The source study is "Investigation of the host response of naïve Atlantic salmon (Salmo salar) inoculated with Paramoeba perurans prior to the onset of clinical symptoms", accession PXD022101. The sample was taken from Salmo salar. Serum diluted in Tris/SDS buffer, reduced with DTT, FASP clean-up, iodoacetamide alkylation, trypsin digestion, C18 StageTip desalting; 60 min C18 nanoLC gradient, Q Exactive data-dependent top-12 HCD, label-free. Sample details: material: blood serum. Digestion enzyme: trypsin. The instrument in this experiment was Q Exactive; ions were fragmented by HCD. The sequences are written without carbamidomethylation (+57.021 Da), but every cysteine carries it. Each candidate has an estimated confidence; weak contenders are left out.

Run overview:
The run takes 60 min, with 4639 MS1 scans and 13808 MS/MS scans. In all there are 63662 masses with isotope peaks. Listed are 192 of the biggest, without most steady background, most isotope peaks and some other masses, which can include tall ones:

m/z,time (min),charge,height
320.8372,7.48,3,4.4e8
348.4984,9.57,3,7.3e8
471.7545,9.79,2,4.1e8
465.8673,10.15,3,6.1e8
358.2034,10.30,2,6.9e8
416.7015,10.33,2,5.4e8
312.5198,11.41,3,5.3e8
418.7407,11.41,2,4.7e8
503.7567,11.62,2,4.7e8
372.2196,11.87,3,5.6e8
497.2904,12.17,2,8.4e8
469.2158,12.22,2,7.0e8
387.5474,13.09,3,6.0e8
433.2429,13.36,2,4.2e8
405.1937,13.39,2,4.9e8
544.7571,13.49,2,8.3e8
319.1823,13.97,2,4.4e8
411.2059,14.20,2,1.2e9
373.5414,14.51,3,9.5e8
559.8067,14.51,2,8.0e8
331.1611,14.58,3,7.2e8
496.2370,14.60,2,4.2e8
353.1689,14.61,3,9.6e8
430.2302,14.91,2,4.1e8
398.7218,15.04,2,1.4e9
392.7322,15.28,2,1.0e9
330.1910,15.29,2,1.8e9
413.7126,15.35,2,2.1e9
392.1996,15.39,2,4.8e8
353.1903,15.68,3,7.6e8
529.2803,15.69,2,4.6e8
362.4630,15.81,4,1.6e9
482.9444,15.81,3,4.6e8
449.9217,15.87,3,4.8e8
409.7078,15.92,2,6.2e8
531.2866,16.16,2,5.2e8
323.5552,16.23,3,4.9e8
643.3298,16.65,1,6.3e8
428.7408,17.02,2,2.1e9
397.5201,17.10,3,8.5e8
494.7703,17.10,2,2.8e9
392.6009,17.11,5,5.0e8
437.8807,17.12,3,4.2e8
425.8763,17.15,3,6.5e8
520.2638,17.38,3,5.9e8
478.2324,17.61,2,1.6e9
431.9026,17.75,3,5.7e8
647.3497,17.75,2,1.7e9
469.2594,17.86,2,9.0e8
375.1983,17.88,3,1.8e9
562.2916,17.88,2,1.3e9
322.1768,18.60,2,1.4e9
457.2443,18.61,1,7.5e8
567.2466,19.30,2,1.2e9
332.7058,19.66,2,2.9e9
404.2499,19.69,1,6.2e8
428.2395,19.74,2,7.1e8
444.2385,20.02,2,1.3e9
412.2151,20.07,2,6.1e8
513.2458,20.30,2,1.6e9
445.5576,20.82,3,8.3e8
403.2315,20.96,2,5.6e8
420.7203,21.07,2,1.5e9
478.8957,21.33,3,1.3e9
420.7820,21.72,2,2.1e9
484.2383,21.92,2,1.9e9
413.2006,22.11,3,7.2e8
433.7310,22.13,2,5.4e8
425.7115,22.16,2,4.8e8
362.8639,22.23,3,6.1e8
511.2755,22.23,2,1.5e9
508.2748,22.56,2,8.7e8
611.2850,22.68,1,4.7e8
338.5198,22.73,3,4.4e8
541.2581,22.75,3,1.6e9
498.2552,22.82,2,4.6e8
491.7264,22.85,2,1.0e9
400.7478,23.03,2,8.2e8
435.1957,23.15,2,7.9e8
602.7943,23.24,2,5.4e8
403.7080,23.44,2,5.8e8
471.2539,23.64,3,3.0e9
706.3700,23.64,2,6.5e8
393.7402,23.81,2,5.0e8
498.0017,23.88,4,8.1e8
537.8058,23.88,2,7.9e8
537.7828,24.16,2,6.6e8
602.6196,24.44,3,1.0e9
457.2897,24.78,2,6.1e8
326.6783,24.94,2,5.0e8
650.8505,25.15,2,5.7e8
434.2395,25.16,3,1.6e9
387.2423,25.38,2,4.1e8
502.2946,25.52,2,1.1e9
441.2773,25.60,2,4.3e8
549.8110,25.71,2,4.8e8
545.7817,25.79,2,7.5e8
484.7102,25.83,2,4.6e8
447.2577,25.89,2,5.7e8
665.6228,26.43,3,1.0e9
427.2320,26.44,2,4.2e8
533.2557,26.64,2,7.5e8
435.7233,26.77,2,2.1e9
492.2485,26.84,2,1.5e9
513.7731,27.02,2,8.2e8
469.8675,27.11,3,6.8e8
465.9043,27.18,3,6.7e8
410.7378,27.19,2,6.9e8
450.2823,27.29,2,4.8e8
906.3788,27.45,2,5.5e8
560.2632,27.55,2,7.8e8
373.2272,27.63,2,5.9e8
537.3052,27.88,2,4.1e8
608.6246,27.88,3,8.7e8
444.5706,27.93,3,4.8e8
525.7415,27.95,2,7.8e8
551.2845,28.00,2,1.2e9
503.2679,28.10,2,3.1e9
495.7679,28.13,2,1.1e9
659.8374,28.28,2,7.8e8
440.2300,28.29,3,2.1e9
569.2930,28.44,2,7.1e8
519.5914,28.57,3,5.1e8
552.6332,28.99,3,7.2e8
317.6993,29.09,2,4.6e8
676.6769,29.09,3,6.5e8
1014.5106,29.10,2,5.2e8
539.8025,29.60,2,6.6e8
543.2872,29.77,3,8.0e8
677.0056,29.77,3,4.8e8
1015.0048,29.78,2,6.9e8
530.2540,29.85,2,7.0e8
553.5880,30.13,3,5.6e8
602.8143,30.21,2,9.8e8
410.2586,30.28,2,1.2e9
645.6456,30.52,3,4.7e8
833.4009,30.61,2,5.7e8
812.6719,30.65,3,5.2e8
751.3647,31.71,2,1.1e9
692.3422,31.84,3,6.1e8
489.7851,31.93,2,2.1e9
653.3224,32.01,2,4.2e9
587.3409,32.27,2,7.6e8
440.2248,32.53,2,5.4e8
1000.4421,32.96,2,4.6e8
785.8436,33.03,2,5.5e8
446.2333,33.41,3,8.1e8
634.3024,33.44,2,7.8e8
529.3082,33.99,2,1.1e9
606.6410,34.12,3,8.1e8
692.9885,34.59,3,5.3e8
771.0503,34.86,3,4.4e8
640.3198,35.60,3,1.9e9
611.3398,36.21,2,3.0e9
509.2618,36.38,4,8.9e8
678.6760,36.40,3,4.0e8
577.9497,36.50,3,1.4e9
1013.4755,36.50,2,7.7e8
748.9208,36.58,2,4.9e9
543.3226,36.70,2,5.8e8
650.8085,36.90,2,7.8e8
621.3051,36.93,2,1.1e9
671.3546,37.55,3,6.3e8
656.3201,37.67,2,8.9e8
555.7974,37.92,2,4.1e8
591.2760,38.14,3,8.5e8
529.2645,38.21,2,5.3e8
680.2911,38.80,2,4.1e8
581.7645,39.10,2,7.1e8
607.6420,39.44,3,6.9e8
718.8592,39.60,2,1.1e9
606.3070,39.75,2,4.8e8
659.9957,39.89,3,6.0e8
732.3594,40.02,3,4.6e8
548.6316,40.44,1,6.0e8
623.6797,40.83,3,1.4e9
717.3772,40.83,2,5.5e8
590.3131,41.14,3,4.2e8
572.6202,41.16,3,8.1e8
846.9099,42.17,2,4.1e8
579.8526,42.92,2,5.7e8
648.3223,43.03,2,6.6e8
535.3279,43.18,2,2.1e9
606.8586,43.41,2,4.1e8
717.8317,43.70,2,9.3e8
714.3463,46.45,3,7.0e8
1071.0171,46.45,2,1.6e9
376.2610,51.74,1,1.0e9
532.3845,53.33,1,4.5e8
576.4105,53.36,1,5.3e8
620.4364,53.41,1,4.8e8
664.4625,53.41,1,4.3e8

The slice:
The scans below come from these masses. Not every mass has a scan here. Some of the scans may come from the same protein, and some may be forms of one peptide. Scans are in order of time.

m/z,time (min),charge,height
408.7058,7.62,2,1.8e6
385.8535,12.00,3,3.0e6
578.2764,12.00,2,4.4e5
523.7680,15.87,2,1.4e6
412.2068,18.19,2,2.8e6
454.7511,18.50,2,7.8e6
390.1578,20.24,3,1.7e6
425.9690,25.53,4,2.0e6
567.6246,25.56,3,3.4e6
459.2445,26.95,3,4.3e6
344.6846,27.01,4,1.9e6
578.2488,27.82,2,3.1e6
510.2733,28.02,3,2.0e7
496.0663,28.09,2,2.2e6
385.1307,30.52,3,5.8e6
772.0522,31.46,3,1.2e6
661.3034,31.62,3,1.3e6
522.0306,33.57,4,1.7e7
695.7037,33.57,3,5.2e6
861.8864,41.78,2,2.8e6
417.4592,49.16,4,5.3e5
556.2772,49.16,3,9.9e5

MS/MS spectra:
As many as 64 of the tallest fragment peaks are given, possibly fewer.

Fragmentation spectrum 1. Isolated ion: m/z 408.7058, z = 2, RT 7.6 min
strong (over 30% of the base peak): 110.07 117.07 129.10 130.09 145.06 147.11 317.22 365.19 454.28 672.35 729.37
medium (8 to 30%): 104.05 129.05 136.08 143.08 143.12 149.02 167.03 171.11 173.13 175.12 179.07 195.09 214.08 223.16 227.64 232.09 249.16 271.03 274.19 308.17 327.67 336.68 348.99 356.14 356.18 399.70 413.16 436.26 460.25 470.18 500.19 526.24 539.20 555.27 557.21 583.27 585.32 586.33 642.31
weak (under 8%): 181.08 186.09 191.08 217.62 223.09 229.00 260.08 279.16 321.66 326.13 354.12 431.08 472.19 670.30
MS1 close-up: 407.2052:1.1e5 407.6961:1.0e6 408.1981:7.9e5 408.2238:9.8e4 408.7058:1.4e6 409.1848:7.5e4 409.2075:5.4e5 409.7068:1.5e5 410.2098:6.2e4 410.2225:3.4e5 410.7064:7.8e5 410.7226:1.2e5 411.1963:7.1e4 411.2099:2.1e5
Peak identities: 147.11 y1, 145.06 b2, 130.09 y1-NH3, 117.07 a2, 129.10 y1-H2O, 110.07 imm(H), 454.28 y4, 317.22 y3, 672.35 y6, 365.19 y7(2+), 729.37 y7, 232.09 b3, 195.09 internal HG, 336.68 y6(2+), 143.12 internal GI-CO, 585.32 y5, 308.17 internal HGI, 557.21 b6, 413.16 internal GSMH, 399.70 p-H2O(2+), 327.67 y6-H2O(2+), 104.05 imm(M), 214.08 b3-H2O, 356.14 internal SMH, 356.18 y7-H2O(2+), 171.11 internal GI, 436.26 y4-H2O, 500.19 b5, 227.64 y4(2+), 539.20 b6-H2O, 642.31 a7, 670.30 b7, 326.13 internal MHG
Assignment: SGSMHGIK
Match confidence: 99%
Next best: none close
From: Inter-alpha-trypsin inhibitor heavy chain H3 (LOC106582936, A0A1S3P3C3)

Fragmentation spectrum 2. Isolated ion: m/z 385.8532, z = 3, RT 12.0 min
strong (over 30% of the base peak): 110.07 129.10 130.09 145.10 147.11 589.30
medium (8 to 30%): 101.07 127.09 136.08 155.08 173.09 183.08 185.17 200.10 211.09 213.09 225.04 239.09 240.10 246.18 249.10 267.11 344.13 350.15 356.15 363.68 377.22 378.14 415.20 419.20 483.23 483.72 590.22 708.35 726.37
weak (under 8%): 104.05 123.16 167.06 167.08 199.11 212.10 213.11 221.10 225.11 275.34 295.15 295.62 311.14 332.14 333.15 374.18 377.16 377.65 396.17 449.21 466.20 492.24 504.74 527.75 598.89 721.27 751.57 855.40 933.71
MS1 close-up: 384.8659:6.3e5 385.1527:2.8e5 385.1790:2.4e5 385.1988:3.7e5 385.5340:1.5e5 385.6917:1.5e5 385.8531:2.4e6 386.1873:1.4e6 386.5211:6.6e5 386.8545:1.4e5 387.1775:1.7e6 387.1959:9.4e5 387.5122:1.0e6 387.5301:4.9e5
Peak identities: 145.10 a2, 147.11 y1, 130.09 y1-NH3, 110.07 imm(H), 589.30 y5, 129.10 y1-H2O, 101.07 imm(Q), 173.09 b2, 344.13 internal PDM, 483.72 y8-NH3(2+), 213.09 internal PD, 483.23 y8-H2O(2+), 377.22 y3, 246.18 y2, 363.68 y6(2+), 200.10 internal AQ, 350.15 internal HPD, 726.37 y6, 267.11 internal EH, 249.10 internal EH-H2O, 155.08 b2-H2O, 419.20 y7-H2O(2+), 708.35 y6-H2O, 295.15 y5(2+), 527.75 y9(2+), 104.05 imm(M), 492.24 y4, 466.20 internal AQEH, 855.40 y7
Assignment: TAQEHPDMVK
Match confidence: 99%
Next best: none close
From: Carboxypeptidase B2 (LOC106574315, A0A1S3MQX7)

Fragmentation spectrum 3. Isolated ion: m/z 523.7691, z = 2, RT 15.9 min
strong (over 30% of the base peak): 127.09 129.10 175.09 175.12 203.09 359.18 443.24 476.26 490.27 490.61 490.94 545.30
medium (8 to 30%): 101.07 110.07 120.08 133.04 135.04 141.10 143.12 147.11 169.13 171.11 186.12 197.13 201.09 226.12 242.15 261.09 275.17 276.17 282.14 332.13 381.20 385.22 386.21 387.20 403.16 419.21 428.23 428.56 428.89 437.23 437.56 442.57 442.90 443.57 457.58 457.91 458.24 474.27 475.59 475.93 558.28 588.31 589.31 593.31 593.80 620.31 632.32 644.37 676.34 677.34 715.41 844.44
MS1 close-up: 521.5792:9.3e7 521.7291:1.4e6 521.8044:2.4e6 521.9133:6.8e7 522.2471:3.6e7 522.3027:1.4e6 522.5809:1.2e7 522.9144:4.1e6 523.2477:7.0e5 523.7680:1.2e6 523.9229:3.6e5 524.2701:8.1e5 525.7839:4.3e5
Peak identities: 175.09 a2, 203.09 b2, 545.30 y6, 644.37 y7, 275.17 y3, 715.41 y8, 844.44 y9, 332.13 b3, 101.07 imm(Q), 242.15 internal AVA, 474.27 y5, 403.16 b4, 385.22 y4-H2O, 386.21 y4-NH3
Assignment: AMEAVAAQGKA
Match confidence: 99%
Next best: none close
From: Phosphoglycerate mutase (LOC100194644, B5DGT9)

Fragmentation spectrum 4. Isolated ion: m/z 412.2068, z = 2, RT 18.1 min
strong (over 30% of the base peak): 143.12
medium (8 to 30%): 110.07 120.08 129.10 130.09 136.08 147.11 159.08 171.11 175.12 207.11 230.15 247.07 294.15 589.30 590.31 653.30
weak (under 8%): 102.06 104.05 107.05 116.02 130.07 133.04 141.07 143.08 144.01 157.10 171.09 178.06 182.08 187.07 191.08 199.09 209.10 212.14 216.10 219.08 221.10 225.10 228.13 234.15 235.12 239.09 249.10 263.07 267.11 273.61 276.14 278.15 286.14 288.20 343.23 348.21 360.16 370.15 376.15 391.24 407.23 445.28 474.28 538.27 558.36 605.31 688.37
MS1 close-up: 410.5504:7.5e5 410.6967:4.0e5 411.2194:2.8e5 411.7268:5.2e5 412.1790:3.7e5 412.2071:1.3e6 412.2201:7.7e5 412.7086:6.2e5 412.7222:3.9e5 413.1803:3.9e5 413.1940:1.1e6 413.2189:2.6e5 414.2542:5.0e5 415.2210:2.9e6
Peak identities: 143.12 a2, 589.30 y5-CH4SO, 129.10 y1-H2O, 171.11 b2, 653.30 y5, 147.11 y1, 294.15 y2, 130.09 y1-NH3, 230.15 y2-CH4SO, 474.28 y4-CH4SO, 104.05 imm(M), 360.16 internal DMI, 286.14 b3, 538.27 y4, 407.23 y3, 688.37 y6-CH4SO, 343.23 y3-CH4SO, 276.14 y2-H2O
Assignment: AVDMIM(+15.99)K
Match confidence: 85%
Next best: AVDM(+15.99)IMK (10%)
Too few site-determining ions to place the modification firmly.
From: Inter-alpha-trypsin inhibitor heavy chain H3 (LOC106582936, A0A1S3P3C3)

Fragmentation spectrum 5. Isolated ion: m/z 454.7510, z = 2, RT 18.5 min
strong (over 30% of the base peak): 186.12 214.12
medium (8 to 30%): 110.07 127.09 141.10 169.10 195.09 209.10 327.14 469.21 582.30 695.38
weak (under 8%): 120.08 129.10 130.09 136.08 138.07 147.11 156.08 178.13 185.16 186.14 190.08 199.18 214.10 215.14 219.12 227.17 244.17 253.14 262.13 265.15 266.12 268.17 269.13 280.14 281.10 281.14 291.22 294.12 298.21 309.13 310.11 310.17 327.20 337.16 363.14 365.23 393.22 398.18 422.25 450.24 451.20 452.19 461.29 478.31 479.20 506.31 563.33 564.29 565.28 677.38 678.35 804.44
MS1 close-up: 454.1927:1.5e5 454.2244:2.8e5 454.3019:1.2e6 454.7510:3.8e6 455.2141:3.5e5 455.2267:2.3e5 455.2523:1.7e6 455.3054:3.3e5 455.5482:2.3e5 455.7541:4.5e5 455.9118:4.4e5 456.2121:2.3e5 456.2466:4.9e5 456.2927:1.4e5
Peak identities: 186.12 a2, 214.12 b2, 327.14 y3, 110.07 imm(H), 695.38 y7, 469.21 y5, 582.30 y6, 209.10 internal AH, 195.09 internal HG, 398.18 y4, 327.20 b3, 393.22 internal IAAH, 280.14 internal AAH, 199.18 internal II-CO, 227.17 internal II, 337.16 internal AAHG, 310.11 y3-NH3, 298.21 internal IIA, 309.13 y3-H2O, 565.28 y6-NH3, 190.08 y2, 452.19 y5-NH3, 310.17 b3-NH3, 266.12 internal AHG
Assignment: NVIIAAHGN
Match confidence: 99%
Next best: none close
From: Phosphoglycerate mutase (LOC100194644, B5DGT9)

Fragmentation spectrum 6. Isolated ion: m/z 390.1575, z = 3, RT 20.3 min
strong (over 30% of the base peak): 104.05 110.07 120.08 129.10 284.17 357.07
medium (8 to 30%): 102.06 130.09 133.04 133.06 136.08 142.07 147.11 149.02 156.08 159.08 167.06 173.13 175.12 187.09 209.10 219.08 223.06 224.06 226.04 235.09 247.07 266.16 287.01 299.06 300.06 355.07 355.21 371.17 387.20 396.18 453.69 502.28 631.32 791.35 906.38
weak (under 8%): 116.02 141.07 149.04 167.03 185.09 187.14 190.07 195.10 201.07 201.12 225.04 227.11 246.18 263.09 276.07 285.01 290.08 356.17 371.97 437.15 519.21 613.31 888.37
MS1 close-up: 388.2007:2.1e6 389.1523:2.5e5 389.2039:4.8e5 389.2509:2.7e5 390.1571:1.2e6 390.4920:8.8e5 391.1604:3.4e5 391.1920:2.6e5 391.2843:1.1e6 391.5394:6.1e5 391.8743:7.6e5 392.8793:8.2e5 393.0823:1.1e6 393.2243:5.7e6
Peak identities: 104.05 imm(M), 120.08 imm(F), 110.07 imm(H), 129.10 y1-H2O, 284.17 y2, 147.11 y1, 502.28 y4, 355.21 y3, 266.16 y2-H2O, 133.04 imm(C(cam)), 130.09 y1-NH3, 102.06 imm(E), 906.38 y7, 631.32 y5, 791.35 y6, 396.18 y6(2+), 235.09 a2, 453.69 y7(2+), 356.17 internal FAH, 519.21 y8(2+), 613.31 y5-H2O, 263.09 b2, 888.37 y7-H2O, 437.15 internal CEF
Assignment: MMDCEFAHK
Match confidence: 99%
Next best: none close
From: Fetuin-B isoform X1 (si:ch211-284e20.8, A0A1S3KKG9)

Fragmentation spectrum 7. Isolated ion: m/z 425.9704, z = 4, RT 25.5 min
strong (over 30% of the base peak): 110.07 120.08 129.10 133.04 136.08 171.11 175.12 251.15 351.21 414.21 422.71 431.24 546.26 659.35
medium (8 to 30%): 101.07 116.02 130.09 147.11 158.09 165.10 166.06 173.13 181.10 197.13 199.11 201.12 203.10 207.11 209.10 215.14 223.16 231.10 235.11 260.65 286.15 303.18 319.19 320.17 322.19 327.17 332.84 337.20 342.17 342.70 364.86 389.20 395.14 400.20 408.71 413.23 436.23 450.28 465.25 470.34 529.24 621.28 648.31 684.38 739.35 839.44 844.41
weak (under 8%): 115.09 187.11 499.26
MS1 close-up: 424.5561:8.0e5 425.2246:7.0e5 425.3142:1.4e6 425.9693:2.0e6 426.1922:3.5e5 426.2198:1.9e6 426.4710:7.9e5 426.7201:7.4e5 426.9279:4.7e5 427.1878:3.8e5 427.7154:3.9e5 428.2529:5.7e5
Peak identities: 546.26 y4, 431.24 y3, 120.08 imm(F), 133.04 imm(C(cam)), 175.12 y1, 110.07 imm(H), 659.35 y5, 171.11 internal PT-CO, 422.71 b7(2+), 251.15 internal HI, 414.21 y3-NH3, 181.10 internal PT-H2O, 207.11 internal SF-CO, 199.11 internal PT, 303.18 y2, 320.17 b3-NH3, 286.15 y2-NH3, 342.70 b6(2+), 215.14 internal TL, 337.20 b3, 529.24 y4-NH3, 260.65 b5-NH3(2+), 844.41 b7, 322.19 internal AHI, 201.12 internal IS, 684.38 b6, 223.16 internal HI-CO, 101.07 imm(Q), 839.44 y7-H2O, 235.11 internal SF, 450.28 b4, 319.19 b3-H2O, 209.10 internal AH, 395.14 internal SFC, 197.13 internal TL-H2O, 158.09 y1-NH3, 413.23 y3-H2O, 173.13 internal IS-CO
Assignment: KAHISFCPTLDQQR
Match confidence: 99%
Next best: none close
From: Inter-alpha-trypsin inhibitor heavy chain H3 (LOC106582936, A0A1S3P3C3)

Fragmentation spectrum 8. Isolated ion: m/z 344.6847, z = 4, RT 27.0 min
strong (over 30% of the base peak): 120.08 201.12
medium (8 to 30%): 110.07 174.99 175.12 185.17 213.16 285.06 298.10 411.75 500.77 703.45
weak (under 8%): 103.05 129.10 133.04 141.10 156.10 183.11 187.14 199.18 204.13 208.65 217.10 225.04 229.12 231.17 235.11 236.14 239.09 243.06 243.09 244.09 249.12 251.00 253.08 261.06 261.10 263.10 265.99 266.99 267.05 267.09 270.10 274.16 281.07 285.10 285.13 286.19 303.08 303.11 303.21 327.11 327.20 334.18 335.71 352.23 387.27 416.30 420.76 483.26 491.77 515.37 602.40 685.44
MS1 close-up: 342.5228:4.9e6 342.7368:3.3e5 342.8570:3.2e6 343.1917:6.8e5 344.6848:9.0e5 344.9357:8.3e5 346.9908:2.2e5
Peak identities: 120.08 imm(F), 201.12 internal DI-CO, 175.12 y1, 185.17 internal VL-CO, 298.10 internal CH, 110.07 imm(H), 500.77 y8(2+), 703.45 y6, 213.16 internal VL, 411.75 y7-H2O(2+), 416.30 y3, 303.21 y2, 602.40 y5, 420.76 y7(2+), 491.77 y8-H2O(2+), 133.04 imm(C(cam)), 515.37 y4, 208.65 y3(2+), 235.11 a2, 352.23 y6(2+), 270.10 internal CH-CO, 685.44 y6-H2O, 263.10 b2, 229.12 internal DI, 334.18 y8(3+), 286.19 y2-NH3
Assignment: FDICHTSVLKR
Match confidence: 99%
Next best: none close
From: Phosphoglycerate mutase (LOC100194644, B5DGT9)

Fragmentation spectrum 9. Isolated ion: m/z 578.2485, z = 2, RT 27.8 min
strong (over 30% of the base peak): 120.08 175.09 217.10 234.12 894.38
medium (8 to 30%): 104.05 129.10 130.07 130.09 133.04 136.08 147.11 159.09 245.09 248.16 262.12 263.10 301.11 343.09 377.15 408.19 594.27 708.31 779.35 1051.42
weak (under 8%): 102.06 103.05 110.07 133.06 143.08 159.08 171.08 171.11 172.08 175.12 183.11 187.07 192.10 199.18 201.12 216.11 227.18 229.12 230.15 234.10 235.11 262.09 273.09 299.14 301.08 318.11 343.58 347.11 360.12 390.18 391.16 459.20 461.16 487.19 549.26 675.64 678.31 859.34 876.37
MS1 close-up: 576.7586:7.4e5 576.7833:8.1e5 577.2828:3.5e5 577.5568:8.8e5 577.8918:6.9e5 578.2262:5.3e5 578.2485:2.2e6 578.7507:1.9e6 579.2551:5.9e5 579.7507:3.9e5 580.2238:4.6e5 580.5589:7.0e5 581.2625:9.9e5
Peak identities: 234.12 a2, 120.08 imm(F), 894.38 y7, 408.19 y3, 129.10 y1-H2O, 147.11 y1, 779.35 y6, 594.27 y4, 262.12 b2, 245.09 b2-NH3, 130.09 y1-NH3, 159.09 imm(W), 248.16 y2, 263.10 internal FD, 708.31 y5, 133.04 imm(C(cam)), 377.15 b3, 235.11 internal FD-CO, 487.19 internal DANW, 391.16 y3-NH3, 187.07 internal DA, 347.11 internal WC, 461.16 internal NWC, 876.37 y7-H2O, 159.08 internal DA-CO, 230.15 y2-H2O, 390.18 y6(2+), 360.12 b3-NH3
Assignment: NFDANWCTK
Match confidence: 99%
Next best: none close
From: Carboxypeptidase B2 (LOC106574315, A0A1S3MQX7)

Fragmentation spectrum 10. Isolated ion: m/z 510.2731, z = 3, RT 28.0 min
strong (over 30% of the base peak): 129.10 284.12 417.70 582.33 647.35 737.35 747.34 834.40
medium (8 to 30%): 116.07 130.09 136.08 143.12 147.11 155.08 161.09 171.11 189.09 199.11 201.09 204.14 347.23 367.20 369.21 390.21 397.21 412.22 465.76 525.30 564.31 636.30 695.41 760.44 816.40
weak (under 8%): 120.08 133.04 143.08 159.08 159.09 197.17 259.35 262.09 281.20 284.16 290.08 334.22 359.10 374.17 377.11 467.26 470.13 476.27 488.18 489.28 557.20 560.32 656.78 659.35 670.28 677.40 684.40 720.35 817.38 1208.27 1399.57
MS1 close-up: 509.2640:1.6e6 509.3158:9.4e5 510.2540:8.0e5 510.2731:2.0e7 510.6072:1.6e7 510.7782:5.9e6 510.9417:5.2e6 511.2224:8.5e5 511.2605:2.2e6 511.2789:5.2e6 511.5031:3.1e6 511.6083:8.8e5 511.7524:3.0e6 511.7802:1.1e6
Peak identities: 129.10 y1-H2O, 284.12 internal PGE, 582.33 b6, 417.70 y7(2+), 834.40 y7, 737.35 y6, 397.21 internal PGEL, 412.22 internal KPGE, 636.30 y5, 143.12 a2, 564.31 b6-H2O, 816.40 y7-H2O, 147.11 y1, 171.11 b2, 695.41 b7, 347.23 y3, 130.09 y1-NH3, 488.18 internal PTCE, 677.40 b7-H2O, 476.27 y4, 817.38 y7-NH3, 359.10 internal CES-H2O, 133.04 imm(C(cam)), 377.11 internal CES, 281.20 b3-H2O
Assignment: GLKPGELPTCESLK
Match confidence: 99%
Next best: none close
From: Phosphoglycerate mutase (LOC100194644, B5DGT9)

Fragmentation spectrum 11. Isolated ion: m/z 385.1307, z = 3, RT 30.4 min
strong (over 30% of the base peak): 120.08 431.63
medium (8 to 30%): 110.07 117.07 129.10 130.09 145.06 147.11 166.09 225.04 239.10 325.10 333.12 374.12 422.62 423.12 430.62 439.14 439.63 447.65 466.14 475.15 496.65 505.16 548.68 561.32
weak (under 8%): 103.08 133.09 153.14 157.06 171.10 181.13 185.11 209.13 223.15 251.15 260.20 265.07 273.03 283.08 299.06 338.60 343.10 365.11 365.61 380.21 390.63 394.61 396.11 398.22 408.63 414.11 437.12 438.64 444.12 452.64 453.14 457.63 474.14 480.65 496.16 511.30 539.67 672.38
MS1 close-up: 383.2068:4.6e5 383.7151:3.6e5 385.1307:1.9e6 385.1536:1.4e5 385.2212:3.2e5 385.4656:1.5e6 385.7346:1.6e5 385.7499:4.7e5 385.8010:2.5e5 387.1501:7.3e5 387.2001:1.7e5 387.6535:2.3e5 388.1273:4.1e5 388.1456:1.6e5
Peak identities: none made
Assignment: no reliable match

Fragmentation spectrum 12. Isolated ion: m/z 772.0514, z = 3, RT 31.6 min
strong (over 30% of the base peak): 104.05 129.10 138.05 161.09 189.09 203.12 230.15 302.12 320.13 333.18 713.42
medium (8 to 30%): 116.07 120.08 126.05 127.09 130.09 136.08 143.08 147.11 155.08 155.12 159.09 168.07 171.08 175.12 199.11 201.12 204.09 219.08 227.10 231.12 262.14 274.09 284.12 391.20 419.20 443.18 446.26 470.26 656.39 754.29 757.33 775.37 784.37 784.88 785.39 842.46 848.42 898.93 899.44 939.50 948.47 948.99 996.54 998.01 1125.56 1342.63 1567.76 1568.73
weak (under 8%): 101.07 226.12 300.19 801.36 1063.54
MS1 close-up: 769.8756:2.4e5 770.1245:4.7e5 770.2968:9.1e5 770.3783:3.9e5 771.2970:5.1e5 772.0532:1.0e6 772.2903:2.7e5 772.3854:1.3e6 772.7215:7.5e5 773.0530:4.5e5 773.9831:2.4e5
Peak identities: 104.05 imm(M), 129.10 y1-H2O, 302.12 b3-H2O, 189.09 b2, 203.12 internal MV-CO, 161.09 a2, 320.13 b3, 230.15 internal TK, 333.18 y3, 713.42 y7, 470.26 y9(2+), 996.54 y10, 147.11 y1, 262.14 y2, 227.10 internal PE, 419.20 b4, 231.12 internal MV, 1567.76 y15, 939.50 y9, 784.88 y15(2+) 13C, 784.37 y15(2+), 948.47 y18(2+), 130.09 y1-NH3, 171.08 b2-H2O, 446.26 y4, 127.09 internal GP-CO, 199.11 internal PE-CO, 656.39 y6, 391.20 a4, 848.42 y16(2+), 443.18 internal PETD, 155.08 internal GP, 284.12 internal EGP, 998.01 y19(2+), 842.46 y8, 201.12 internal VT, 219.08 internal SM, 1125.56 y11, 775.37 y15-H2O(2+), 300.19 internal VVT, 1063.54 y20(2+), 801.36 b15(2+)
Assignment: TSMVVTKPETDEGPEGPLIADK
Match confidence: 99%
Next best: none close
From: Inter-alpha-trypsin inhibitor heavy chain H3 (LOC106582936, A0A1S3P3C3)

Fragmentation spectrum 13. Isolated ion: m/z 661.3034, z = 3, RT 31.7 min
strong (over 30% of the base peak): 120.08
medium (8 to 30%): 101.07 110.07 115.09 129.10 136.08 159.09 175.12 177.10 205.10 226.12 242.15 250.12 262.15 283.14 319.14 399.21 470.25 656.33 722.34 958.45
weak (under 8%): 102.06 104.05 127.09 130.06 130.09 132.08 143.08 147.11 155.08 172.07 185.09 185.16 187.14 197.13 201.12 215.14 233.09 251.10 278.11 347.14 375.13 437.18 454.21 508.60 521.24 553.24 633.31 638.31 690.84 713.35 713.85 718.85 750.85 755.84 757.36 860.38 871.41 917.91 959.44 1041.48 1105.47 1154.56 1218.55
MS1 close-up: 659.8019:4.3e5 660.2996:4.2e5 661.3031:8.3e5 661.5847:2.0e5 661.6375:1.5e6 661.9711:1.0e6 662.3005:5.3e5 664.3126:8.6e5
Peak identities: 120.08 imm(F), 319.14 b3, 205.10 b2, 136.08 imm(Y), 226.12 internal PQ, 242.15 internal QL, 470.25 y4, 399.21 y3, 958.45 y8, 101.07 imm(Q), 656.33 y5, 175.12 y1, 262.15 y2, 110.07 imm(H), 250.12 internal NY-CO, 722.34 y12(2+), 177.10 a2, 159.09 imm(W), 283.14 internal GPQ, 750.85 y13(2+), 757.36 y6, 1105.47 y9, 1041.48 y9-CH4SO, 1218.55 y10, 713.85 y12-H2O(2+) 13C, 155.08 internal GP, 127.09 internal GP-CO, 871.41 y7, 278.11 internal NY, 638.31 y5-H2O, 718.85 y13-CH4SO(2+), 713.35 y12-H2O(2+), 172.07 internal GN, 553.24 y9(2+), 521.24 y9-CH4SO(2+), 860.38 b8-NH3, 917.91 y16(2+), 104.05 imm(M)
Assignment: FGNYGPQLM(+15.99)SNTWAHSR
Match confidence: 99%
Next best: none close
From: Inter-alpha-trypsin inhibitor heavy chain H3 (LOC106582936, A0A1S3P3C3)

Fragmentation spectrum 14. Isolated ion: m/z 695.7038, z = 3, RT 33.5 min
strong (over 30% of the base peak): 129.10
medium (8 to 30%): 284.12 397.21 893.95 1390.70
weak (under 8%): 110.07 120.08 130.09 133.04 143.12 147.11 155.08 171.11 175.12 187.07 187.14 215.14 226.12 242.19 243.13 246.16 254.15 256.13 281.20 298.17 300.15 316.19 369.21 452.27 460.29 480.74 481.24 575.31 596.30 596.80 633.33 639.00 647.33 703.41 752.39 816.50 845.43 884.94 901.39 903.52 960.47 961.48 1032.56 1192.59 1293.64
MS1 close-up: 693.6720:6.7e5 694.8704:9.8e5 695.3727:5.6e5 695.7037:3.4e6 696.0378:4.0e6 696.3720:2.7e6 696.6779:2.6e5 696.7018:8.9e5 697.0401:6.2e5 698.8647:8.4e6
Against scan 10, the neutral mass is about 556.29 Da heavier. The peaks in common include scan 10's b2. Moved by the same mass: scan 10's y1 to 703.41 (y6 here), y3 to 903.52 (y8 here), y4 to 1032.56 (y9 here), y5 to 1192.59 (y10 here), y6 to 1293.64 (y11 here).
Peak identities: 893.95 y16(2+), 284.12 internal PGE, 1390.70 y12, 397.21 internal PGEL, 143.12 a2, 460.29 y4, 639.00 y17(3+), 752.39 y13(2+), 175.12 y1, 575.31 y5, 703.41 y6, 903.52 y8, 845.43 y15(2+), 300.15 internal GEL, 596.80 y10(2+), 1192.59 y10, 596.30 y16(3+), 1032.56 y9, 281.20 b3-H2O, 171.11 b2, 884.94 y16-H2O(2+), 1293.64 y11, 816.50 y7, 246.16 y2, 452.27 y8(2+), 133.04 imm(C(cam)), 647.33 y11(2+)
Assignment: GLKPGELPTCESLKDTIAR
Match confidence: 99%
Next best: none close
From: Phosphoglycerate mutase (LOC100194644, B5DGT9)

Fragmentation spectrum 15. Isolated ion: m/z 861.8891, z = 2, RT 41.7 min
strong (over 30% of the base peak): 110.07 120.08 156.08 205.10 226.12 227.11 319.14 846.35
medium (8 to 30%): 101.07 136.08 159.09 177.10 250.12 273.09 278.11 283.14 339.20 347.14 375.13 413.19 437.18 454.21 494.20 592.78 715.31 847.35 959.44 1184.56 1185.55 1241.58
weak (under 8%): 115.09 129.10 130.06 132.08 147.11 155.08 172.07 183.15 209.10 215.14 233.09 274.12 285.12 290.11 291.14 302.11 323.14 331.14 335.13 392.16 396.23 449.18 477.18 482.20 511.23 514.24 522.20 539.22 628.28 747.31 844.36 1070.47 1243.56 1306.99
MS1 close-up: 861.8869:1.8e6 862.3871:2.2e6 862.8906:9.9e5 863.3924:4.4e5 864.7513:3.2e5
Compared with scan 13, this peptide measures about 259.12 Da lighter. Shared peaks include that scan's b2 and b3. Moved by the same mass, divided by the ion's charge: scan 13's y9 to 846.35 (y7 here), y10 to 959.44 (y8 here), y12(2+) to 592.78 (y10(2+) here).
Peak identities: 156.08 y1, 120.08 imm(F), 319.14 b3, 227.11 y2, 226.12 internal PQ, 205.10 b2, 110.07 imm(H), 846.35 y7, 715.31 y6, 136.08 imm(Y), 250.12 internal NY-CO, 1185.55 y10 13C, 1241.58 y11, 1184.56 y10, 454.21 a4, 959.44 y8, 159.09 imm(W), 413.19 y3, 339.20 internal PQL, 101.07 imm(Q), 283.14 internal GPQ, 278.11 internal NY, 592.78 y10(2+), 177.10 a2, 209.10 y2-H2O, 522.20 b5-NH3, 628.28 y5, 335.13 internal GNY, 514.24 y4, 172.07 internal GN, 747.31 b7-NH3, 482.20 b4, 539.22 b5, 291.14 a3, 392.16 internal GNYG, 396.23 internal GPQL, 511.23 a5, 155.08 internal GP, 302.11 b3-NH3, 1070.47 y9-NH3
Assignment: FGNYGPQLMSNTWAH
Match confidence: 99%
Next best: none close
From: Inter-alpha-trypsin inhibitor heavy chain H3 (LOC106582936, A0A1S3P3C3)

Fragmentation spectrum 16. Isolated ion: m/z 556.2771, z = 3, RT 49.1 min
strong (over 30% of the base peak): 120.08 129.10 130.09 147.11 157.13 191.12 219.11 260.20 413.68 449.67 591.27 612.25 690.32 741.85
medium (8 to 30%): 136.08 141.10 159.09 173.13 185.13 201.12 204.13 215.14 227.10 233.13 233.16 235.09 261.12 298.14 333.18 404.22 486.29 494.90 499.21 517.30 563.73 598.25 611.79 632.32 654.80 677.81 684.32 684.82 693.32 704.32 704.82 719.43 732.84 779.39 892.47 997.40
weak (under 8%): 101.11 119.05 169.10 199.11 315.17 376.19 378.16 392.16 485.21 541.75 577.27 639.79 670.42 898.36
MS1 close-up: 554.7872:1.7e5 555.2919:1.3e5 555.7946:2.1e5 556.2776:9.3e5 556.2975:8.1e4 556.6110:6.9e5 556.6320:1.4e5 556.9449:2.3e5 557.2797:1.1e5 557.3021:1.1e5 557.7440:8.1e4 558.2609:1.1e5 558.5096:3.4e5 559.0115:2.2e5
Peak identities: 157.13 a2, 147.11 y1, 130.09 y1-NH3, 129.10 y1-H2O, 741.85 y12(2+), 260.20 y2, 494.90 y12(3+), 693.32 y11(2+), 732.84 y12-H2O(2+), 136.08 imm(Y), 185.13 b2, 611.79 y10(2+), 684.82 y11-NH3(2+), 684.32 y11-H2O(2+), 997.40 b8, 159.09 imm(W), 486.29 y4, 298.14 internal APE, 670.42 y6, 101.11 imm(K)
Assignment: ALPYWNDVIAPEIK + a calcium ion in place of two protons (+37.947 Da) (site open)
Match confidence: 90%
Next best: none close
From: Phosphoglycerate mutase (LOC100194644, B5DGT9)

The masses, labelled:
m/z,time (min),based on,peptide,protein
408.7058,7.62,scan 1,SGSMHGIK,Inter-alpha-trypsin inhibitor heavy chain H3 (A0A1S3P3C3)
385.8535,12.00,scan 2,TAQEHPDMVK,Carboxypeptidase B2 (A0A1S3MQX7)
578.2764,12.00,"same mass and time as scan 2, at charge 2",TAQEHPDMVK,Carboxypeptidase B2 (A0A1S3MQX7)
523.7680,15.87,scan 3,AMEAVAAQGKA,Phosphoglycerate mutase (B5DGT9)
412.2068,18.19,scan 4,AVDMIM(+15.99)K (site uncertain),Inter-alpha-trypsin inhibitor heavy chain H3 (A0A1S3P3C3)
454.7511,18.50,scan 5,NVIIAAHGN,Phosphoglycerate mutase (B5DGT9)
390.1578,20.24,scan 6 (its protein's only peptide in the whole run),MMDCEFAHK,si:ch211-284e20.8 (rests on one peptide)
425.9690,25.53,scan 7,KAHISFCPTLDQQR,Inter-alpha-trypsin inhibitor heavy chain H3 (A0A1S3P3C3)
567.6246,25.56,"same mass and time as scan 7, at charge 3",KAHISFCPTLDQQR,Inter-alpha-trypsin inhibitor heavy chain H3 (A0A1S3P3C3)
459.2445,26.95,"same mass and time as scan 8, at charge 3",FDICHTSVLKR,Phosphoglycerate mutase (B5DGT9)
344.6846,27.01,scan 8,FDICHTSVLKR,Phosphoglycerate mutase (B5DGT9)
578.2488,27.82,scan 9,NFDANWCTK,Carboxypeptidase B2 (A0A1S3MQX7)
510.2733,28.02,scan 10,GLKPGELPTCESLK,Phosphoglycerate mutase (B5DGT9)
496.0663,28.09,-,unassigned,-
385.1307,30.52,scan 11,unassigned,-
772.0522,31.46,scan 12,TSMVVTKPETDEGPEGPLIADK,Inter-alpha-trypsin inhibitor heavy chain H3 (A0A1S3P3C3)
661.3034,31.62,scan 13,FGNYGPQLM(+15.99)SNTWAHSR,Inter-alpha-trypsin inhibitor heavy chain H3 (A0A1S3P3C3)
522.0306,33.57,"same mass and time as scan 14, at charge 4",GLKPGELPTCESLKDTIAR,Phosphoglycerate mutase (B5DGT9)
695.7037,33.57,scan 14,GLKPGELPTCESLKDTIAR,Phosphoglycerate mutase (B5DGT9)
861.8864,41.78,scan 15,FGNYGPQLMSNTWAH,Inter-alpha-trypsin inhibitor heavy chain H3 (A0A1S3P3C3)
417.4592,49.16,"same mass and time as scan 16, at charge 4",ALPYWNDVIAPEIK + a calcium ion in place of two protons (+37.947 Da) (site open),Phosphoglycerate mutase (B5DGT9)
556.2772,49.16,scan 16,ALPYWNDVIAPEIK + a calcium ion in place of two protons (+37.947 Da) (site open),Phosphoglycerate mutase (B5DGT9)

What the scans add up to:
- Scans 1, 4, 7, 12, 13 and 15: 6 peptides of Inter-alpha-trypsin inhibitor heavy chain H3 (LOC106582936, A0A1S3P3C3). These scans cover residues 230-243, 302-309, 389-395, 619-640 and 652-668 of its 920 residues.
- Scans 2 and 9: 2 peptides of Carboxypeptidase B2 (LOC106574315, A0A1S3MQX7). These scans cover residues 137-146 and 260-268 of its 427 residues.
- Scans 3, 5, 8, 10, 14 and 16: 6 peptides of Phosphoglycerate mutase (LOC100194644, B5DGT9). These scans cover residues 53-63, 145-177, 181-189 and 243-253 of its 255 residues.